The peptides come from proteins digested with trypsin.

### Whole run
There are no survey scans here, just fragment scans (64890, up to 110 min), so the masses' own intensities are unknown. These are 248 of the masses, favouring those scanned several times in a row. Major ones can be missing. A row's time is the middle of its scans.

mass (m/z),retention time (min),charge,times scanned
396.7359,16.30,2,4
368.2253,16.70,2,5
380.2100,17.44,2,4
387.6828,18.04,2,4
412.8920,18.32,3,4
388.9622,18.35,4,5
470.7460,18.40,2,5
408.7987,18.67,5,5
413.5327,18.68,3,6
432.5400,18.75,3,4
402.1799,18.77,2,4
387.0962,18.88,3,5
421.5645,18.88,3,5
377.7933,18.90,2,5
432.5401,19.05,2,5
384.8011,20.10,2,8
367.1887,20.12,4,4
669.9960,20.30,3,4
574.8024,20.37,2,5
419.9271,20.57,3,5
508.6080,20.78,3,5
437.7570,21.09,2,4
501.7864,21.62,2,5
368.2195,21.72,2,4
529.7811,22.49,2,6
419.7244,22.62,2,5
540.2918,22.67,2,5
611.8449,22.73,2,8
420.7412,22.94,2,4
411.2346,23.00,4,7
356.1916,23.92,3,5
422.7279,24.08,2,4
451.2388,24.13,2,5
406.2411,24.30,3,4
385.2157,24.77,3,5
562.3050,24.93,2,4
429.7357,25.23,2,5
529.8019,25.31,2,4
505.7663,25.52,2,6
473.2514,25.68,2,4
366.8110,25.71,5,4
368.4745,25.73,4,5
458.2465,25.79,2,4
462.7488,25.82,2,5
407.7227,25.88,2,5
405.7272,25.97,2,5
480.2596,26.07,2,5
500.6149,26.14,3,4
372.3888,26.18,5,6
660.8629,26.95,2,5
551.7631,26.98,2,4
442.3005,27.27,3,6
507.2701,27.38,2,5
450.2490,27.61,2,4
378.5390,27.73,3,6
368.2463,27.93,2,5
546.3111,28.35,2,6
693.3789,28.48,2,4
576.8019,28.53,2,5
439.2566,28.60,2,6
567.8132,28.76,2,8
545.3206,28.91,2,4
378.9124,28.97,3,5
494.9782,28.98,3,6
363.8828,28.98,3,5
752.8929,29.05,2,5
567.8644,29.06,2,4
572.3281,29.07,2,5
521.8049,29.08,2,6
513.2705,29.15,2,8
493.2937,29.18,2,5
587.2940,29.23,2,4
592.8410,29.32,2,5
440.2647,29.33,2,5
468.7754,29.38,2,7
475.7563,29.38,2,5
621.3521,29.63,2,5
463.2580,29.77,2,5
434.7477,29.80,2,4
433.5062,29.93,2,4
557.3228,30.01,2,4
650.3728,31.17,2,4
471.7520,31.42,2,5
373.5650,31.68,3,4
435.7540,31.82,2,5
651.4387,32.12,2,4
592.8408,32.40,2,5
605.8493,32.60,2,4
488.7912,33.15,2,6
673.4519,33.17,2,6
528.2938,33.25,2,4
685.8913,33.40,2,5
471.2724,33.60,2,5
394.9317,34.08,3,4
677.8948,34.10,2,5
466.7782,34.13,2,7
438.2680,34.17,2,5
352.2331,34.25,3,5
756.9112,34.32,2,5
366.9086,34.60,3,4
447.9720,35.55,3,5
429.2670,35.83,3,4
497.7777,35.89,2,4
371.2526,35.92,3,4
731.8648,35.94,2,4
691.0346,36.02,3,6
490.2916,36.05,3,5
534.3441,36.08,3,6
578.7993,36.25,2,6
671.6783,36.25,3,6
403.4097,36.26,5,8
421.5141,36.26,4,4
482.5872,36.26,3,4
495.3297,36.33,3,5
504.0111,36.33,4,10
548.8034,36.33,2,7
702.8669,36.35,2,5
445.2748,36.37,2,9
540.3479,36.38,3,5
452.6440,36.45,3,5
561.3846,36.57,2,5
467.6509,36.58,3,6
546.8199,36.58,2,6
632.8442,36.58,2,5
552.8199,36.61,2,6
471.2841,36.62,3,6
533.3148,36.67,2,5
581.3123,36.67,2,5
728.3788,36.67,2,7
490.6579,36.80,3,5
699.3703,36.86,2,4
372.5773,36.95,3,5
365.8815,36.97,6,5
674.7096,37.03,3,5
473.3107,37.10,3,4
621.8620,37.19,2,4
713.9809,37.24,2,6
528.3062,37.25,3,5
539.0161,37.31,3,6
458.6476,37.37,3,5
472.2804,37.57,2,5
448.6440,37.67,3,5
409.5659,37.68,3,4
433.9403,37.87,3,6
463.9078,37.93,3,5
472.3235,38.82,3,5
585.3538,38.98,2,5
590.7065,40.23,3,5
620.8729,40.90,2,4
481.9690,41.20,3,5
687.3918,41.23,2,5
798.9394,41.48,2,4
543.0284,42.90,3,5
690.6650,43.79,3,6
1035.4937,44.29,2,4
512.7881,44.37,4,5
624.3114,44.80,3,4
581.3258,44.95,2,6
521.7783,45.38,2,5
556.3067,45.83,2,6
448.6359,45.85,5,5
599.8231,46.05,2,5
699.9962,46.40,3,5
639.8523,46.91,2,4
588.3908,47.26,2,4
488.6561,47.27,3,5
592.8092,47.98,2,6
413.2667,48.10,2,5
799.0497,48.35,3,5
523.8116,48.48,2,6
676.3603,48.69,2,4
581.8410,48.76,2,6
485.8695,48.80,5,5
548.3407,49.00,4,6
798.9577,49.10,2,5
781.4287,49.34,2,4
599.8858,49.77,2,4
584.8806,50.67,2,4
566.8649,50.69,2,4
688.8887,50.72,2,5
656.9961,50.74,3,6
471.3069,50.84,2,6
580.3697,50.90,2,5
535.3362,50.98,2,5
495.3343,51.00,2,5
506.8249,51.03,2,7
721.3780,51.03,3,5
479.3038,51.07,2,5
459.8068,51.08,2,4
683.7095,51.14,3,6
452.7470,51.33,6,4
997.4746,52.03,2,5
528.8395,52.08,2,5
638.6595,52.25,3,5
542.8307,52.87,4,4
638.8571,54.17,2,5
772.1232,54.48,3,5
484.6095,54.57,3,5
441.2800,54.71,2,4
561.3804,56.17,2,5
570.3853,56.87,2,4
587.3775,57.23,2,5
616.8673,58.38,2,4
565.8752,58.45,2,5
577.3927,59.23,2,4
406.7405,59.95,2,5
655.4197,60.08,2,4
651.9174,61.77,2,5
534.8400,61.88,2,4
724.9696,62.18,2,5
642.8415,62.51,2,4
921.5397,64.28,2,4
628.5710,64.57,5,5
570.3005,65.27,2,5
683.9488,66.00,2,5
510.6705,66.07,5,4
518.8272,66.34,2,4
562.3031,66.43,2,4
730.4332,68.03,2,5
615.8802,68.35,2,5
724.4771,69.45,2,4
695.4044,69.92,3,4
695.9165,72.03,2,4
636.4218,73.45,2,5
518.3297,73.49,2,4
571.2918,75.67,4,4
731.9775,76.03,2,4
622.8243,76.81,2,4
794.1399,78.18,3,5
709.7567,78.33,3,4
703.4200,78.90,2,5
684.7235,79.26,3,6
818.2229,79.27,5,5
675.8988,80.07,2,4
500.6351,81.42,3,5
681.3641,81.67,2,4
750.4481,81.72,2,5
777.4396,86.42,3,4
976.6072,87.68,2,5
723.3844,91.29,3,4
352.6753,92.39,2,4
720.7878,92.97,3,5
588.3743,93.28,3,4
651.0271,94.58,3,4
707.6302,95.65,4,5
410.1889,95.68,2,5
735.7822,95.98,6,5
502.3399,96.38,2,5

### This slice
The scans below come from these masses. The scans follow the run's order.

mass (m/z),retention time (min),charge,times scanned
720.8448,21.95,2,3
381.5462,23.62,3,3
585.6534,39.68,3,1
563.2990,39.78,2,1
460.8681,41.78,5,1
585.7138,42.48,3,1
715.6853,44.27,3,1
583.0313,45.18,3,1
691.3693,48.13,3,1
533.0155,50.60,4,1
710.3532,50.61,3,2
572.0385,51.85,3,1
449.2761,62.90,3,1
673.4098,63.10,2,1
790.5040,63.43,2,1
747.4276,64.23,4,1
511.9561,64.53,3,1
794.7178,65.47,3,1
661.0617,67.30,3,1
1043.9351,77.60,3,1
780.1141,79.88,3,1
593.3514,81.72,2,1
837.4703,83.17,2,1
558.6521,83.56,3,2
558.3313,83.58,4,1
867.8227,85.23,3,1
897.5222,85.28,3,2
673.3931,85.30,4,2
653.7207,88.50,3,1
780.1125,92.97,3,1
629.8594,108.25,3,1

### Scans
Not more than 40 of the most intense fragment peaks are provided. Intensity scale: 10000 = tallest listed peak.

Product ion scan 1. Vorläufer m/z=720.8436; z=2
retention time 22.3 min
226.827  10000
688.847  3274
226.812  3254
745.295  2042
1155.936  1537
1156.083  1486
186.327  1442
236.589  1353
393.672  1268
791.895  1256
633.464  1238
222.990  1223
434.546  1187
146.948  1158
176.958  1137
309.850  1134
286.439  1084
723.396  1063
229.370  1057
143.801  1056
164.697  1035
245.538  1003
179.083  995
Peak labels: -
What it could be: unknown

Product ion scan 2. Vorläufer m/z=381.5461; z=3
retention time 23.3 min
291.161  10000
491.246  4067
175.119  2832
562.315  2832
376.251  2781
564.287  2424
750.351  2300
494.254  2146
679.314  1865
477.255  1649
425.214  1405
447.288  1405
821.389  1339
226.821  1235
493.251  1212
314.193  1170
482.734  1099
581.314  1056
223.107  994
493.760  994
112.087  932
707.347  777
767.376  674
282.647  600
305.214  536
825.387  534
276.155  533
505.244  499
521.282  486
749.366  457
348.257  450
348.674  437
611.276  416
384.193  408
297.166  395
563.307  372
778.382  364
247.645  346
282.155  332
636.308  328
Peak labels:
y1 +R 175.119
y3(2+) +YR 247.645
y4 +S 581.314
y4(2+) 291.161
y5(2+) +D 348.674
y6 +A 767.376
y6(2+) 384.193
b1 +(tmtpro)-A 376.251
b2 +A 447.288
b3 +D 562.315
y2-17 314.193
y3-17 477.255
y4-18 563.307
y4-17 564.287
y4-18(2+) 282.155
y4-17(2+) 282.647
y5-17 679.314
y6-18 749.366
y6-17 750.351
a1 348.257
R-17 immonium 112.087
cleaved tag 305.214
What it could be:
  (tmtpro)-AADSYRR 0.99

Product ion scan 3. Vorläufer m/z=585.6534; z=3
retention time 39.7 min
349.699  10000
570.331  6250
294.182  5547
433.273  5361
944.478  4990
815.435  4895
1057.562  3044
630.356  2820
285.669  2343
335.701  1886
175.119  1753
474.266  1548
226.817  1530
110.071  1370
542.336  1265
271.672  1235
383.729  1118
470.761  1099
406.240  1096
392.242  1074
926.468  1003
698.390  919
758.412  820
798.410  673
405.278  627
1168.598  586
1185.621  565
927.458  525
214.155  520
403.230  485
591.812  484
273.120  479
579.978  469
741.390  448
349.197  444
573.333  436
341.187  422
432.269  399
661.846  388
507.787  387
Peak labels:
y1 +R 175.119
y3 +LD 403.230
y4 +A 474.266
y5 +V 573.333
y6 +G 630.356
y7 +Q 758.412
y8 +G 815.435
y9 +E 944.478
y10 +I 1057.562
y11 +Q 1185.621
y12(2+) +H 661.846
b1 +(tmtpro)-Q 433.273
b2 +H 570.331
b2(2+) 285.669
b3 +Q 698.390
b3(2+) 349.699
b4(2+) +I 406.240
b5(2+) +E 470.761
b8(2+) +GQG 591.812
y2-17 273.120
y7-17 741.390
y8-17 798.410
y9-18 926.468
y9-17 927.458
y11-17 1168.598
b3-17(2+) 341.187
a1 405.278
a2 542.336
precursor-17(3+) 579.978
H immonium 110.071
What it could be:
  (tmtpro)-QHQIEGQGVALDR 0.99

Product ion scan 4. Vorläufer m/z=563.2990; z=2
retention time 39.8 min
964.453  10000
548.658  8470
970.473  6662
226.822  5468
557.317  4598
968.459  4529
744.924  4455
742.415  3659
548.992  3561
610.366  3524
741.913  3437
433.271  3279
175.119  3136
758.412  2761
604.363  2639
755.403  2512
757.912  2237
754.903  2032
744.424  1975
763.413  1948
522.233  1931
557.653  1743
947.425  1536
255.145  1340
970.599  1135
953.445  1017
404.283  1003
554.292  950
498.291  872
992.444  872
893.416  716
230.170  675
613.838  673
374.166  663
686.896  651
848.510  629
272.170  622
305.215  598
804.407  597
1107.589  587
Peak labels:
y1 +R 175.119
y4 +MSE 522.233
b1 +(tmtpro)-V 404.283
b3 +AE 604.363
y3-17 374.166
precursor-18(2+) 554.292
cleaved tag 305.215
What it could be:
  (tmtpro)-VAEMSER 0.85
  something unlisted 0.15

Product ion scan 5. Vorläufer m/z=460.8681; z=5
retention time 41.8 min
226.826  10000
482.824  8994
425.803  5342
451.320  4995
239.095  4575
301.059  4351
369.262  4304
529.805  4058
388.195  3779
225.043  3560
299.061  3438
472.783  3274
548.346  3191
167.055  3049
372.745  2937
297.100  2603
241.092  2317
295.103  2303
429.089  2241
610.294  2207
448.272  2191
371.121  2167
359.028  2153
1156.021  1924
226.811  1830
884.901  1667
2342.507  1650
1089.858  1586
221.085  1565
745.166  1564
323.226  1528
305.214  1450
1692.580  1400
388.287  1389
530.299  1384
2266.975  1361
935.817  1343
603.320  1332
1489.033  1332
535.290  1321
Peak labels:
y1 +K(tmtpro) 451.320
y3(2+) +HR 372.745
y5(2+) +AE 472.783
y6(2+) +N 529.805
y7(2+) +M(ox) 603.320
b1(2+) +(tmtpro)-K(tmtpro) 369.262
b2(2+) +L 425.803
b3(2+) +N 482.824
b4(2+) +M 548.346
cleaved tag 305.214
What it could be:
  (tmtpro)-K(tmtpro)LNMM(ox)NAEHRK(tmtpro) 0.98

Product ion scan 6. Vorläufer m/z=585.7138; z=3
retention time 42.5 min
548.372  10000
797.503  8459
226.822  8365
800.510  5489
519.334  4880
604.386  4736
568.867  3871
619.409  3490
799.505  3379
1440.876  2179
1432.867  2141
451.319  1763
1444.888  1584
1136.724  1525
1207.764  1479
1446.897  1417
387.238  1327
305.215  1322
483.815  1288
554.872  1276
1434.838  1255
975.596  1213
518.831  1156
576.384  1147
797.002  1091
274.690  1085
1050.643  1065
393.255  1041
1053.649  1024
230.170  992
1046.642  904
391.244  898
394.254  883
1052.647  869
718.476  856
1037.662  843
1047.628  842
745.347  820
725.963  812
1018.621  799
Peak labels:
y1 +K(tmtpro) 451.319
y2 +P 548.372
y2(2+) 274.690
y3 +A 619.409
y4 +V 718.476
y7 +QTA 1018.621
b3(2+) +(tmtpro)-K(tmtpro)QT 483.815
b4 +A 1037.662
b4(2+) 519.334
b5 +V 1136.724
b5(2+) 568.867
b6 +A 1207.764
b6(2+) 604.386
cleaved tag 305.215
What it could be:
  (tmtpro)-K(tmtpro)QTAVAPK(tmtpro) 0.99

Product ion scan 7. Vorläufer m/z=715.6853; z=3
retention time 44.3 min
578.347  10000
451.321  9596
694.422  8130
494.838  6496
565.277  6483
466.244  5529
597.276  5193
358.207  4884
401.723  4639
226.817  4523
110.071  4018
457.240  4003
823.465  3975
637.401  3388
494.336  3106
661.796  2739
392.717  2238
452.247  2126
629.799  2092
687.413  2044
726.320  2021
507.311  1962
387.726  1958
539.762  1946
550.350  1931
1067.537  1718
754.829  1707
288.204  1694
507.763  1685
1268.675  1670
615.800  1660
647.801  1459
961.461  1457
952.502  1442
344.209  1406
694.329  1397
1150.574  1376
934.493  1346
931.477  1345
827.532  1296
Peak labels:
y1 +K(tmtpro) 451.321
y2 +W 637.401
y3 +G 694.422
y4 +E 823.465
y5 +E 952.502
y6 +D 1067.537
b2 +(tmtpro)-TT 507.311
b3 +A 578.347
b4(2+) +H 358.207
b5(2+) +S 401.723
b6 +E 931.477
b6(2+) 466.244
b7(2+) +M(ox) 539.762
b8(2+) +D 597.276
b9(2+) +E 661.796
b10(2+) +E 726.320
b11(2+) +G 754.829
y5-18 934.493
y7-64 1150.574
b5-18(2+) 392.717
b6-18(2+) 457.240
a3 550.350
H immonium 110.071
What it could be:
  (tmtpro)-TTAHSEM(ox)DEEGWK(tmtpro) 0.99

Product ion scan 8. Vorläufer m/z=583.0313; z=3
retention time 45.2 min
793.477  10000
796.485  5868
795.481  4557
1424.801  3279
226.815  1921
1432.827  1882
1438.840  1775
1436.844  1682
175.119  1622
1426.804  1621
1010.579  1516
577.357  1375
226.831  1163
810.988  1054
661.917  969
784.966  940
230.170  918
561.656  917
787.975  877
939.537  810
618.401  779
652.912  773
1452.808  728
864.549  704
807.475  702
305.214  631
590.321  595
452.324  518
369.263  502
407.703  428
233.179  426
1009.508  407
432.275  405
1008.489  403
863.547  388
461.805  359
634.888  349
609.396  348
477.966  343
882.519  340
Peak labels:
y1 +R 175.119
y8 882.519
y9 +G 939.537
y10 +A 1010.579
b1(2+) +(tmtpro)-K(tmtpro) 369.263
b4(2+) +AGG 461.805
b7(2+) +LTV 618.401
b8(2+) +S 661.917
y7-18 807.475
b7-18(2+) 609.396
b8-18(2+) 652.912
precursor-17(3+) 577.357
cleaved tag 305.214
What it could be:
  (tmtpro)-K(tmtpro)AGGLTVSHLR 0.99

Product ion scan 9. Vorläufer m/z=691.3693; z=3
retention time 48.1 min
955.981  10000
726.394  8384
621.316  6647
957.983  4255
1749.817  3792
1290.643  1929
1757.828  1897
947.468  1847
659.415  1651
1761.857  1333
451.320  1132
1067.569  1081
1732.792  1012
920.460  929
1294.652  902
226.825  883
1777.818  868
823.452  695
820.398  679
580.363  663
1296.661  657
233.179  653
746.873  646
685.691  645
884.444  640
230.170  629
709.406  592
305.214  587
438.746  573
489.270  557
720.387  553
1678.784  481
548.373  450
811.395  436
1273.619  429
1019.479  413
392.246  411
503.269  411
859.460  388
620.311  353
Peak labels:
y1 +K(tmtpro) 451.320
y2 +E 580.363
y3 +E 709.406
y4 +N 823.452
y6 +PF 1067.569
y9(2+) +VRE 726.394
b1 +(tmtpro)-S 392.246
b3 +ND 621.316
b4 +V 720.387
b5(2+) +R 438.746
b6(2+) +E 503.269
b10(2+) 746.873
b11(2+) +E 811.395
b5-17 859.460
precursor-17(3+) 685.691
cleaved tag 305.214
What it could be:
  (tmtpro)-SNDVREPFNEEK(tmtpro) 0.99

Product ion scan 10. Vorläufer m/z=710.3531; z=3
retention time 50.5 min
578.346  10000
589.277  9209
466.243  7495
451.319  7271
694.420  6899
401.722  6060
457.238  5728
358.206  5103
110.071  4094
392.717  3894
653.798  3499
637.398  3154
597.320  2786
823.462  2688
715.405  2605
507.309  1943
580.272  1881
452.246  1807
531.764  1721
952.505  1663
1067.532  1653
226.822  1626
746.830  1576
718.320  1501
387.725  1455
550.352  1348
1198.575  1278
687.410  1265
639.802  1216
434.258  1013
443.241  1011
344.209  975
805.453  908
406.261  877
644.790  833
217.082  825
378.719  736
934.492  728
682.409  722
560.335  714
Against scan 7, the neutral mass is about 16.00 Da lighter. Shared peaks include that scan's b5(2+), b6(2+), y1, y2, y3, y4, y5 and y6. Moved by the same mass, divided by the ion's charge: that scan's b7(2+) to 531.764, b8(2+) to 589.277, b9(2+) to 653.798, b10(2+) to 718.320, b11(2+) to 746.830.
Peak labels:
y1 +K(tmtpro) 451.319
y2 +W 637.398
y3 +G 694.420
y4 +E 823.462
y5 +E 952.505
y6 +D 1067.532
y7 +M 1198.575
b1 +(tmtpro)-T 406.261
b2 +T 507.309
b3 +A 578.346
b4 +H 715.405
b4(2+) 358.206
b5(2+) +S 401.722
b6(2+) +E 466.243
b7(2+) +M 531.764
b8(2+) +D 589.277
b9(2+) +E 653.798
b10(2+) +E 718.320
b11(2+) +G 746.830
y4-18 805.453
y5-18 934.492
b3-18 560.335
b5-18(2+) 392.717
b6-18(2+) 457.238
b8-18(2+) 580.272
b9-18(2+) 644.790
a3 550.352
a4 687.410
SE internal 217.082
H immonium 110.071
What it could be:
  (tmtpro)-TTAHSEMDEEGWK(tmtpro) 0.99

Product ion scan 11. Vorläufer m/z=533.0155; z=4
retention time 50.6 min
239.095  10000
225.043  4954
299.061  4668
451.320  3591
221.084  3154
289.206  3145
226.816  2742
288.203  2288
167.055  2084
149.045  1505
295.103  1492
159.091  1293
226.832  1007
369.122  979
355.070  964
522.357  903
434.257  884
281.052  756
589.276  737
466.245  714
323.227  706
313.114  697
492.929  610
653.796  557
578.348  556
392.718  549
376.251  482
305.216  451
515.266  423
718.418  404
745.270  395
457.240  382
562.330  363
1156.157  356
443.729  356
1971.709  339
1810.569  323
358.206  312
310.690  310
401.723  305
Same neutral mass as scan 10, at another charge and at about the same time. Shared peaks include that scan's b3, b4(2+), b5(2+), b6(2+), b8(2+), b9(2+) and y1.
Peak labels:
y1 +K(tmtpro) 451.320
b3 +(tmtpro)-TTA 578.348
b4(2+) +H 358.206
b5(2+) +S 401.723
b6(2+) +E 466.245
b8(2+) +MD 589.276
b9(2+) +E 653.796
y2-17(2+) 310.690
b5-18(2+) 392.718
b6-18(2+) 457.240
W immonium 159.091
cleaved tag 305.216
What it could be:
  (tmtpro)-TTAHSEMDEEGWK(tmtpro) 0.99

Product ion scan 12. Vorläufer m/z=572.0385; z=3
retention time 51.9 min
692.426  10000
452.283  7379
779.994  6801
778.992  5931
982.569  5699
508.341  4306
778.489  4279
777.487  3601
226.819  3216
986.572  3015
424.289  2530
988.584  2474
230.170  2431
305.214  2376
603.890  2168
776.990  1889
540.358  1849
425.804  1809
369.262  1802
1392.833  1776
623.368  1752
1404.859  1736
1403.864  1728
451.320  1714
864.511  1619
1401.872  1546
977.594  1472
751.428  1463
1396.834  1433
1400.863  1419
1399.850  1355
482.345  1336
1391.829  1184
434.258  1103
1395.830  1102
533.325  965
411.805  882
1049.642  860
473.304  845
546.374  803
Peak labels:
y1 +K(tmtpro) 451.320
y2 +G 508.341
y3 +D 623.368
y4 +Q 751.428
y5 +L 864.511
y6 +I 977.594
b1(2+) +(tmtpro)-K(tmtpro) 369.262
b2(2+) +I 425.804
b3(2+) +L 482.345
b4(2+) +Q 546.374
b5(2+) +D 603.890
cleaved tag 305.214
What it could be:
  (tmtpro)-K(tmtpro)ILQDGK(tmtpro) 0.99

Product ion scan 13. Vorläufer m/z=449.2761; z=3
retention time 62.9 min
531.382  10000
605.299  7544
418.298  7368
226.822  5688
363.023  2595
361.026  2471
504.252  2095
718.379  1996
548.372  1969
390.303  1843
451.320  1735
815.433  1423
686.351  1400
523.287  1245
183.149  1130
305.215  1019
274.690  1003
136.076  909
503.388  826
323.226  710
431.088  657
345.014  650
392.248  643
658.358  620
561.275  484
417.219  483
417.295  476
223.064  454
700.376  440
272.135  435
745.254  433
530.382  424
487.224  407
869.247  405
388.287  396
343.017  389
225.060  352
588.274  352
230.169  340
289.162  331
Peak labels:
y2 +NR 289.162
y3 +Q 417.219
y4 +S 504.252
y5 +T 605.299
y6 +I 718.379
y7 +P 815.433
b1 +(tmtpro)-L 418.298
b2 +I 531.382
y2-17 272.135
y4-17 487.224
y5-17 588.274
y6-18 700.376
a1 390.303
a2 503.388
cleaved tag 305.215
What it could be:
  (tmtpro)-LIPITSQNR 0.99

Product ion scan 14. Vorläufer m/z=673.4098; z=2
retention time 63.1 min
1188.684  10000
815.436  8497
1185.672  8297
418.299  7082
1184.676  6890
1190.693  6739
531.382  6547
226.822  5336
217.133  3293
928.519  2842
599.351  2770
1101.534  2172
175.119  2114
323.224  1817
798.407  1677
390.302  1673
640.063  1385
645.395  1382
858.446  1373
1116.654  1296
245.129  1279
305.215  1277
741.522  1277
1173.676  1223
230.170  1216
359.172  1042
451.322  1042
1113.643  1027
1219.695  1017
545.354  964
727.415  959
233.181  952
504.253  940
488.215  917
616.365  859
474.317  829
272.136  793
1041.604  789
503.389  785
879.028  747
The same neutral mass as scan 13, at another charge and at about the same time. Shared peaks include scan 13's b1, b2, y4 and y7.
Peak labels:
y1 +R 175.119
y4 +SQN 504.253
y7 +PIT 815.436
y8 +I 928.519
b1 +(tmtpro)-L 418.299
b2 +I 531.382
b4 +PI 741.522
y2-17 272.136
y7-17 798.407
a1 390.302
a2 503.389
cleaved tag 305.215
What it could be:
  (tmtpro)-LIPITSQNR 0.99

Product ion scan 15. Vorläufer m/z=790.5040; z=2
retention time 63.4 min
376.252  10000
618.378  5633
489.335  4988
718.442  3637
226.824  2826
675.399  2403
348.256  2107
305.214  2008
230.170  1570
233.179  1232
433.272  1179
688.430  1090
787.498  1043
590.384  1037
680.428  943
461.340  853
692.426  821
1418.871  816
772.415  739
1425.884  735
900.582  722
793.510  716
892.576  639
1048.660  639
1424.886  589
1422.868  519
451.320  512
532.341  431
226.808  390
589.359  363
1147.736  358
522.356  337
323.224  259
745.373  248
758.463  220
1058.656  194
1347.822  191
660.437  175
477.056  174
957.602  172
Peak labels:
y1 +K(tmtpro) 451.320
y2 +A 522.356
y4 +GT 680.428
y5 +L 793.510
y6 +V 892.576
y8 +GV 1048.660
y9 +V 1147.736
b1 +(tmtpro)-Q 433.272
b2 +V 532.341
b3 +G 589.359
b4 +V 688.430
b5 +V 787.498
b6 +L 900.582
b7 +G 957.602
b8 +T 1058.656
a4 660.437
cleaved tag 305.214
What it could be:
  (tmtpro)-QVGVVLGTAK(tmtpro) 0.99

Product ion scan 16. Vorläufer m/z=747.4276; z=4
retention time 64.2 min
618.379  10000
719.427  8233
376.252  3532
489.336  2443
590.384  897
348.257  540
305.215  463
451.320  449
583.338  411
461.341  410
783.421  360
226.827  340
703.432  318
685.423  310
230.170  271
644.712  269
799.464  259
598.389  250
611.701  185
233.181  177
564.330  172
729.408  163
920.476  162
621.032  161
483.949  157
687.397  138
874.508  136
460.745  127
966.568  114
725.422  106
Peak labels:
y1 +K(tmtpro) 451.320
y2 +F 598.389
y3 +S 685.423
y4 +N 799.464
b4 783.421
b5 +H 920.476
b5(2+) 460.745
b7(2+) +PK(tmtpro) 725.422
b7(3+) 483.949
b9(3+) +LQ 564.330
b10(2+) +G 874.508
b10(3+) 583.338
b11(3+) +I 621.032
b12(2+) +A 966.568
b12(3+) 644.712
b13(3+) +Q 687.397
cleaved tag 305.215
What it could be:
  (tmtpro)-YLSDHPK(tmtpro)LQGIAQQNSFK(tmtpro) 0.90

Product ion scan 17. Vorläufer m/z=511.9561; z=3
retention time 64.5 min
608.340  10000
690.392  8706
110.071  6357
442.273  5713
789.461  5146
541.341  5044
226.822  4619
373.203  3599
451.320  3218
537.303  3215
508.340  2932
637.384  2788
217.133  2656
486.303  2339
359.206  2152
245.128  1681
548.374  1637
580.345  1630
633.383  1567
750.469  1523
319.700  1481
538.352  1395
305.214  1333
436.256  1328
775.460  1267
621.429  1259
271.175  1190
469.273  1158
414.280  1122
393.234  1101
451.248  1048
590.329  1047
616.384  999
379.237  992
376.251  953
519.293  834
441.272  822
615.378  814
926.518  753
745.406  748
Peak labels:
y4 486.303
y6 +GF 690.392
y7 +V 789.461
y8 +H 926.518
b1 +(tmtpro)-M 436.256
b2 +T 537.303
b3 +A 608.340
b4 +H 745.406
b4(2+) 373.203
b6(2+) +VG 451.248
y2-17 271.175
y4-17 469.273
b2-18 519.293
b3-18 590.329
a3 580.345
FP-28 internal 217.133
FP internal 245.128
H immonium 110.071
cleaved tag 305.214
What it could be:
  (tmtpro)-MTAHVGFPTLR 0.99

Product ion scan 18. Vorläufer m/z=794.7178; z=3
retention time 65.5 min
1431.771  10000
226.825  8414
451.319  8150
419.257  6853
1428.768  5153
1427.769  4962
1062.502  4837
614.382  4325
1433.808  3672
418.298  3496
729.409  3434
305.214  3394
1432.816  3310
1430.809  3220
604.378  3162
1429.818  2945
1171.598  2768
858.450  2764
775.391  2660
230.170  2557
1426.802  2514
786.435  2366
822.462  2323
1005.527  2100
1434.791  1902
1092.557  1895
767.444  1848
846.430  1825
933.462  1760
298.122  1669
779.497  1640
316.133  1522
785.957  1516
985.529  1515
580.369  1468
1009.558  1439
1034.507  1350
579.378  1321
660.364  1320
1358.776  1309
Peak labels:
y1 +K(tmtpro) 451.319
y2 +Y 614.382
y3 +D 729.409
y4 +E 858.450
y5 +F 1005.527
y6 +S 1092.557
b1 +(tmtpro)-N 419.257
b4 +PGS 660.364
b5 +D 775.391
b6 +A 846.430
b7 +S 933.462
b8 +E 1062.502
a8 1034.507
PMS-18 internal 298.122
PMS internal 316.133
cleaved tag 305.214
What it could be:
  (tmtpro)-NPGSDASEPMSFEDYK(tmtpro) 0.85
  (tmtpro)-NPGSDASEPMSFDEYK(tmtpro) 0.10

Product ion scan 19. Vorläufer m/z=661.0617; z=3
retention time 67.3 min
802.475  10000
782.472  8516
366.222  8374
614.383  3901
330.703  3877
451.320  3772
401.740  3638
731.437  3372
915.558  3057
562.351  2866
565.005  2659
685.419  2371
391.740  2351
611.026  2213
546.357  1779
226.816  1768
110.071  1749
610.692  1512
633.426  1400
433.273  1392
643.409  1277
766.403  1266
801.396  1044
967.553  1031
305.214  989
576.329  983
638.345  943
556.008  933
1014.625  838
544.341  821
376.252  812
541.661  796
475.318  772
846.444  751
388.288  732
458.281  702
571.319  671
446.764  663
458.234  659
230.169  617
Peak labels:
y1 +K(tmtpro) 451.320
y2 +Y 614.383
y3 +A 685.419
y4 +P 782.472
y4(2+) 391.740
y6 +GQ 967.553
b2 +(tmtpro)-GA 433.273
b3 +L 546.357
b5 +NA 731.437
b6 +A 802.475
b7 +I 915.558
b8 +V 1014.625
cleaved tag 305.214
What it could be:
  (tmtpro)-GALNAAIVGQPAYK(tmtpro) 0.99

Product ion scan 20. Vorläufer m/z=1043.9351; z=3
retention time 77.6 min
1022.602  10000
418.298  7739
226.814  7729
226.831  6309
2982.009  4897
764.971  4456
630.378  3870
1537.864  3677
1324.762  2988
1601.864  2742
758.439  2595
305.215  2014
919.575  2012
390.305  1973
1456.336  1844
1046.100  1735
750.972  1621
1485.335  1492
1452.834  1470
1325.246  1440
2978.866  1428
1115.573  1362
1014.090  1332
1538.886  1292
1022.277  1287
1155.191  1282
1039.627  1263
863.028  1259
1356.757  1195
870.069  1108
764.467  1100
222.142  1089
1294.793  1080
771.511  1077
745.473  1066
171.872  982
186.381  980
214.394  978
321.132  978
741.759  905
Peak labels:
y16 1601.864
y18(2+) +GK(tmtpro) 1046.100
y24(2+) 1356.757
b1 +(tmtpro)-L 418.298
b3 +PD 630.378
b4 +Q 758.439
b9(2+) 764.971
b11(2+) +PV 863.028
b12(2+) +L 919.575
y16-64 1537.864
y24-64(2+) 1324.762
a1 390.305
precursor-64(3+) 1022.602
cleaved tag 305.215
What it could be:
  (tmtpro)-LPDQPLAGK(tmtpro)PVLIQTSSM(ox)GVIGGAR 0.90

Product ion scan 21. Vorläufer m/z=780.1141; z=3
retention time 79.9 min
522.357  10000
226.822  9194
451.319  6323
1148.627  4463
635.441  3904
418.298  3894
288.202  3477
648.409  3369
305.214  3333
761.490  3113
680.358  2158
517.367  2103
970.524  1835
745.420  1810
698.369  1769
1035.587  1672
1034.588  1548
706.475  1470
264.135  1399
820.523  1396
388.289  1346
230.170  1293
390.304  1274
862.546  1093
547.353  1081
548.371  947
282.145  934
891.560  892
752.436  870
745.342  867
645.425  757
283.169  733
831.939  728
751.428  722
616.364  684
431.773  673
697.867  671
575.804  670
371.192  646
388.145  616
Peak labels:
y1 +K(tmtpro) 451.319
y2 +A 522.357
y3 +I 635.441
y4 +A 706.475
y5 +N 820.523
y6 +A 891.560
b1 +(tmtpro)-L 418.298
b2 +V 517.367
b3 +M 648.409
b4 +L 761.490
b5 +T 862.546
b7 +GD 1034.588
b8 +N 1148.627
a1 390.304
PTTA internal 371.192
TGDN internal 388.145
cleaved tag 305.214
b7+i 1035.587
What it could be:
  (tmtpro)-LVMLTGDNPTTANAIAK(tmtpro) 0.99

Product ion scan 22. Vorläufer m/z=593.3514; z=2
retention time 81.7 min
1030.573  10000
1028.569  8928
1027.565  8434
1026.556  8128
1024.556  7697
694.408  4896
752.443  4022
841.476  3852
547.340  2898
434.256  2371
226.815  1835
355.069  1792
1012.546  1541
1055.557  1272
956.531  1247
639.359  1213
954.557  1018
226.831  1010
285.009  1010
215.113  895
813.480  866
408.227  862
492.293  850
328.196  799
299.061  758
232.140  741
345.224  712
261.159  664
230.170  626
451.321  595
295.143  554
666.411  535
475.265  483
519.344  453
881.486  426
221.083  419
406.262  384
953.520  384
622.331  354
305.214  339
Peak labels:
y2 +GR 232.140
y3 +L 345.224
y4 +F 492.293
y5 +F 639.359
y6 +I 752.443
b1 +(tmtpro)-E 434.256
b2 +I 547.340
b3 +F 694.408
b4 +F 841.476
b5 +L 954.557
y2-17 215.113
y3-17 328.196
y4-17 475.265
y5-17 622.331
a1 406.262
a2 519.344
a3 666.411
a4 813.480
IFF internal 408.227
cleaved tag 305.214
What it could be:
  (tmtpro)-EIFFLGR 0.99

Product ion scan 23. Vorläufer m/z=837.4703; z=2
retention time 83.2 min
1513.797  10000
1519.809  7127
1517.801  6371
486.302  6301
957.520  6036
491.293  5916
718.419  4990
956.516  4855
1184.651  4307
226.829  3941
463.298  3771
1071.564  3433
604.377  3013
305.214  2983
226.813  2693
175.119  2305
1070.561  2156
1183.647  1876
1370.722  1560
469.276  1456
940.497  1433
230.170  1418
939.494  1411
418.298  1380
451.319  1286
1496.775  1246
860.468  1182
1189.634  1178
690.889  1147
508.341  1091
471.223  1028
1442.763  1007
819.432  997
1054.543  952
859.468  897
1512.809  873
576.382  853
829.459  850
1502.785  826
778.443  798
Peak labels:
y1 +R 175.119
y4 +PTI 486.302
y7 +PFE 859.468
y8 +P 956.516
y9 +N 1070.561
y10 +I 1183.647
b1 +(tmtpro)-W 491.293
b2 +I 604.377
b3 +N 718.419
y4-17 469.276
y8-17 939.494
a1 463.298
a2 576.382
PPFE internal 471.223
cleaved tag 305.214
y8-17+i 940.497
What it could be:
  (tmtpro)-WINPPFEPTIR 0.99

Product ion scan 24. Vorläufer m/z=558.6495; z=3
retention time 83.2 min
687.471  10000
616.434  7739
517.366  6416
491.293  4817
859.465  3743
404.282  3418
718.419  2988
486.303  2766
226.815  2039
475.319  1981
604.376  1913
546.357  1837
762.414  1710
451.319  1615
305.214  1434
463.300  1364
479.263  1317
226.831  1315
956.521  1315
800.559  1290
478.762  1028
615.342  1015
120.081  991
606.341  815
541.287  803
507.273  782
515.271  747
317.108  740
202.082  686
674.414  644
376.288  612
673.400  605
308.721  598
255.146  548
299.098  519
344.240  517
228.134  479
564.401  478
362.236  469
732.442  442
The same neutral mass as scan 23, in a different charge state and at about the same time. The peaks in common include scan 23's b1, b2, b3, y4, y7 and y8.
Peak labels:
y4 486.303
y5 +E 615.342
y6 +F 762.414
y7 +P 859.465
y8 +P 956.521
y8(2+) 478.762
b1 +(tmtpro)-W 491.293
b2 +I 604.376
b3 +N 718.419
a1 463.300
F immonium 120.081
cleaved tag 305.214
What it could be:
  (tmtpro)-WINPPFEPTIR 0.99

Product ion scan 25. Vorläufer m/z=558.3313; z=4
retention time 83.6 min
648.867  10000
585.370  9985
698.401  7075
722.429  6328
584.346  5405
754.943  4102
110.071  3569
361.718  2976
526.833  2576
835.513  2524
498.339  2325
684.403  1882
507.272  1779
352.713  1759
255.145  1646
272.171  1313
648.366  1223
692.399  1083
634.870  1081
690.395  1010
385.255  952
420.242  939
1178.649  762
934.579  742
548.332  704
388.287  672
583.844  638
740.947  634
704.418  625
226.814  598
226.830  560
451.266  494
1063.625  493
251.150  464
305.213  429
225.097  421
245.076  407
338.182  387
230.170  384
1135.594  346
Peak labels:
y2 +PR 272.171
y3 +L 385.255
y4 +L 498.339
y5 +S 585.370
y6 +H 722.429
y6(2+) 361.718
y7 +L 835.513
y8 +V 934.579
y9 +E 1063.625
y10 +D 1178.649
b1 +(tmtpro)-D 420.242
b2 +S 507.272
b4(2+) +LK(tmtpro) 526.833
b5(2+) +D 584.346
b6(2+) +E 648.867
b7(2+) +V 698.401
b8(2+) +L 754.943
y2-17 255.145
y6-18 704.418
y6-18(2+) 352.713
HS internal 225.097
DE internal 245.076
LH internal 251.150
LHS internal 338.182
LHSL internal 451.266
K(tmtpro)D internal 548.332
H immonium 110.071
cleaved tag 305.213
What it could be:
  (tmtpro)-DSLK(tmtpro)DEVLHSLLPR 0.99

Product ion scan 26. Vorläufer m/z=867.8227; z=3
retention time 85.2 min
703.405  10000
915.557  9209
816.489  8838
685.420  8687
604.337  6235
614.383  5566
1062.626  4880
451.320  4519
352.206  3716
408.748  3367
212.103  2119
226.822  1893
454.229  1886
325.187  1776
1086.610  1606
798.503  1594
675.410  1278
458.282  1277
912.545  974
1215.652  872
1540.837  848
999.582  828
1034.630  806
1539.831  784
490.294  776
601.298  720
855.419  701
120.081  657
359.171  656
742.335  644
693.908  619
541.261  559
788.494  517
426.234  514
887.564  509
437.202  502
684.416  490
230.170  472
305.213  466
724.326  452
Peak labels:
y1 +K(tmtpro) 451.320
y2 +Y 614.383
y3 +A 685.420
y4 +I 798.503
y5 +N 912.545
y6 +S 999.582
y7 +S 1086.610
y8 +E 1215.652
y11 +PNL 1539.831
b3 +(tmtpro)-GGA 490.294
b4 +N 604.337
b5 +V 703.405
b6 +L 816.489
b7 +V 915.557
b8 +F 1062.626
a5 675.410
a6 788.494
a7 887.564
a8 1034.630
PN internal 212.103
PNL internal 325.187
FPN internal 359.171
PNLE internal 454.229
PNLES internal 541.261
F immonium 120.081
cleaved tag 305.213
y11+i 1540.837
What it could be:
  (tmtpro)-GGANVLVFPNLESSNIAYK(tmtpro) 0.99

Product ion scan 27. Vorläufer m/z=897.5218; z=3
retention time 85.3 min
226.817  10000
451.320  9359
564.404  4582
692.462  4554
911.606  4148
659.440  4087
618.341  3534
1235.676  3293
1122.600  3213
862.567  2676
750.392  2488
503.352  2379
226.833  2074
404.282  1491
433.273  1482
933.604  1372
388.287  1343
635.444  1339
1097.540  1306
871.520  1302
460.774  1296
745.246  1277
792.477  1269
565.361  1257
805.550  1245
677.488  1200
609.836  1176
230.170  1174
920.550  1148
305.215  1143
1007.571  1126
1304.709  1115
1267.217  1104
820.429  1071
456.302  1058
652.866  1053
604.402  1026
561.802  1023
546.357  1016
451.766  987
Peak labels:
y1 +K(tmtpro) 451.320
y2 +L 564.404
y3 +L 677.488
y5 +PH 911.606
y5(2+) 456.302
b1 +(tmtpro)-Q 433.273
b2 +I 546.357
b3 +L 659.440
b5 +PD 871.520
cleaved tag 305.215
What it could be:
  (tmtpro)-QILPDWLTIEEHPHLLK(tmtpro) 0.99
Likely interfering peptide: (tmtpro)-VVTSTQSDIYSATVAGIGALK(tmtpro) (3+), giving b2 503.352, b3 604.402, y3 635.444, y4 692.462, b5 792.477, y5 805.550, y6 862.567, y7 933.604, b7 1007.571, b8 1122.600, b9 1235.676

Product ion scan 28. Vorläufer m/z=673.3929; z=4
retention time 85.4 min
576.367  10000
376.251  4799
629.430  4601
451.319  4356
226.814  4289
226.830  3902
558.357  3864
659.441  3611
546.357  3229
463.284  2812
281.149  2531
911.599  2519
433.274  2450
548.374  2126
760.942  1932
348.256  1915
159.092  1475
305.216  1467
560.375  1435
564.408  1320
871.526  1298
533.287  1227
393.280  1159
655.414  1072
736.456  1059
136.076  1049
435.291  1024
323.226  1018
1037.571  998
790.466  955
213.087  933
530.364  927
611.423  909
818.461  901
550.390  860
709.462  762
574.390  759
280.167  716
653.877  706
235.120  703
Same neutral mass as scan 27, at another charge and at about the same time. The peaks in common include scan 27's b1, b2, b3, b5, y1, y2 and y5.
Peak labels:
y1 +K(tmtpro) 451.319
y2 +L 564.408
y5 +PHL 911.599
y8(2+) +EEH 653.877
y10(2+) +TI 760.942
b1 +(tmtpro)-Q 433.274
b2 +I 546.357
b3 +L 659.441
b5 +PD 871.526
W immonium 159.092
cleaved tag 305.216
What it could be:
  (tmtpro)-QILPDWLTIEEHPHLLK(tmtpro) 0.99

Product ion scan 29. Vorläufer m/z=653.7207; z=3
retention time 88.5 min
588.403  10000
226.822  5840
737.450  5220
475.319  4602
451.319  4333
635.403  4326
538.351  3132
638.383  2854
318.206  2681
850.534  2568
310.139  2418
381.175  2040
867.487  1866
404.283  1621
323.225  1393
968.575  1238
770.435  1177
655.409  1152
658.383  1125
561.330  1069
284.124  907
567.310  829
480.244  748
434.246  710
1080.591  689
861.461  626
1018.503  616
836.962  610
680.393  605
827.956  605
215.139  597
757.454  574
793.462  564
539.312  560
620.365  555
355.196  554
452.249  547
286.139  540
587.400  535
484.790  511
Peak labels:
y1 +K(tmtpro) 451.319
y3 +GF 655.409
y4 +D 770.435
y5 +P 867.487
y5(2+) 434.246
b2 +(tmtpro)-FS 539.312
b3 +V 638.383
b4 +V 737.450
b5 +I 850.534
What it could be:
  (tmtpro)-FSVVILEPDGFK(tmtpro) 0.99

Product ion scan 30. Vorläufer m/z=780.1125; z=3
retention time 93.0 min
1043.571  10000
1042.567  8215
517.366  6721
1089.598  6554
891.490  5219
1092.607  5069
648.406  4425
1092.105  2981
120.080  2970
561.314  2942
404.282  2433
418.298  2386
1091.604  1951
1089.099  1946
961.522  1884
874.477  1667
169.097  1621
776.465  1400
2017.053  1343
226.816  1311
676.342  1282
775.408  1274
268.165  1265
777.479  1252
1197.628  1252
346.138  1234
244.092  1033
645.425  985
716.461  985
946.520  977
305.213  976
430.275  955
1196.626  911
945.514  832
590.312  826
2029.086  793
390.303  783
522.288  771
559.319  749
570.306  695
Peak labels:
y4 430.275
y5 +E 559.319
b1 +(tmtpro)-I 418.298
b2 +V 517.366
b3 +Q 645.425
b4 +A 716.461
b11-17(2+) 946.520
a1 390.303
cleaved tag 305.213
What it could be:
  (tmtpro)-IVQAMEEIK(tmtpro)EELAAR 0.90
Likely interfering peptide: (tmtpro)-VLMQDFTGVPAVVDLAAMR (3+), giving y5 561.314, b3 648.406, y6 676.342, y7 775.408, b4 776.465, y8 874.477, b5 891.490, y9 945.514, y10 1042.567, b8 1196.626

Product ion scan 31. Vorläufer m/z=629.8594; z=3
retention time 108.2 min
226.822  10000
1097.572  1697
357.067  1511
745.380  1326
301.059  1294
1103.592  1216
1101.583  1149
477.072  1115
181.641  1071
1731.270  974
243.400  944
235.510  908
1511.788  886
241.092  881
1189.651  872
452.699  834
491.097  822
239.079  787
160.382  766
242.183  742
Peak labels: -
What it could be: unknown

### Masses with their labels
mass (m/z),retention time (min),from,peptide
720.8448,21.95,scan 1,unknown
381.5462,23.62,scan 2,(tmtpro)-AADSYRR
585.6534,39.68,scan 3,(tmtpro)-QHQIEGQGVALDR
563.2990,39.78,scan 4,(tmtpro)-VAEMSER
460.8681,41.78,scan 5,(tmtpro)-K(tmtpro)LNMM(ox)NAEHRK(tmtpro)
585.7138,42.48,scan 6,(tmtpro)-K(tmtpro)QTAVAPK(tmtpro)
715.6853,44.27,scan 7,(tmtpro)-TTAHSEM(ox)DEEGWK(tmtpro)
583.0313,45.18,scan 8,(tmtpro)-K(tmtpro)AGGLTVSHLR
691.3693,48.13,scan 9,(tmtpro)-SNDVREPFNEEK(tmtpro)
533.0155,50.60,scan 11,(tmtpro)-TTAHSEMDEEGWK(tmtpro)
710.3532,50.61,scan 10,(tmtpro)-TTAHSEMDEEGWK(tmtpro)
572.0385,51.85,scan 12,(tmtpro)-K(tmtpro)ILQDGK(tmtpro)
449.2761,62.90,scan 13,(tmtpro)-LIPITSQNR
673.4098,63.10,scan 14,(tmtpro)-LIPITSQNR
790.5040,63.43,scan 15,(tmtpro)-QVGVVLGTAK(tmtpro)
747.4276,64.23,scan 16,(tmtpro)-YLSDHPK(tmtpro)LQGIAQQNSFK(tmtpro)
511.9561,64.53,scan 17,(tmtpro)-MTAHVGFPTLR
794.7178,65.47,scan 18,(tmtpro)-NPGSDASEPMSFEDYK(tmtpro)
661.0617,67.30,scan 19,(tmtpro)-GALNAAIVGQPAYK(tmtpro)
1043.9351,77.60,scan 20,(tmtpro)-LPDQPLAGK(tmtpro)PVLIQTSSM(ox)GVIGGAR
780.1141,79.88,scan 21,(tmtpro)-LVMLTGDNPTTANAIAK(tmtpro)
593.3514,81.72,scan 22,(tmtpro)-EIFFLGR
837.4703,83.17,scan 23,(tmtpro)-WINPPFEPTIR
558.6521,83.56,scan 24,(tmtpro)-WINPPFEPTIR
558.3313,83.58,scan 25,(tmtpro)-DSLK(tmtpro)DEVLHSLLPR
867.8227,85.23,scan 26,(tmtpro)-GGANVLVFPNLESSNIAYK(tmtpro)
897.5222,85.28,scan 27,(tmtpro)-QILPDWLTIEEHPHLLK(tmtpro)
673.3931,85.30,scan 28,(tmtpro)-QILPDWLTIEEHPHLLK(tmtpro)
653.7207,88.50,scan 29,(tmtpro)-FSVVILEPDGFK(tmtpro)
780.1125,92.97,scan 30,(tmtpro)-IVQAMEEIK(tmtpro)EELAAR
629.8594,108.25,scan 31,unknown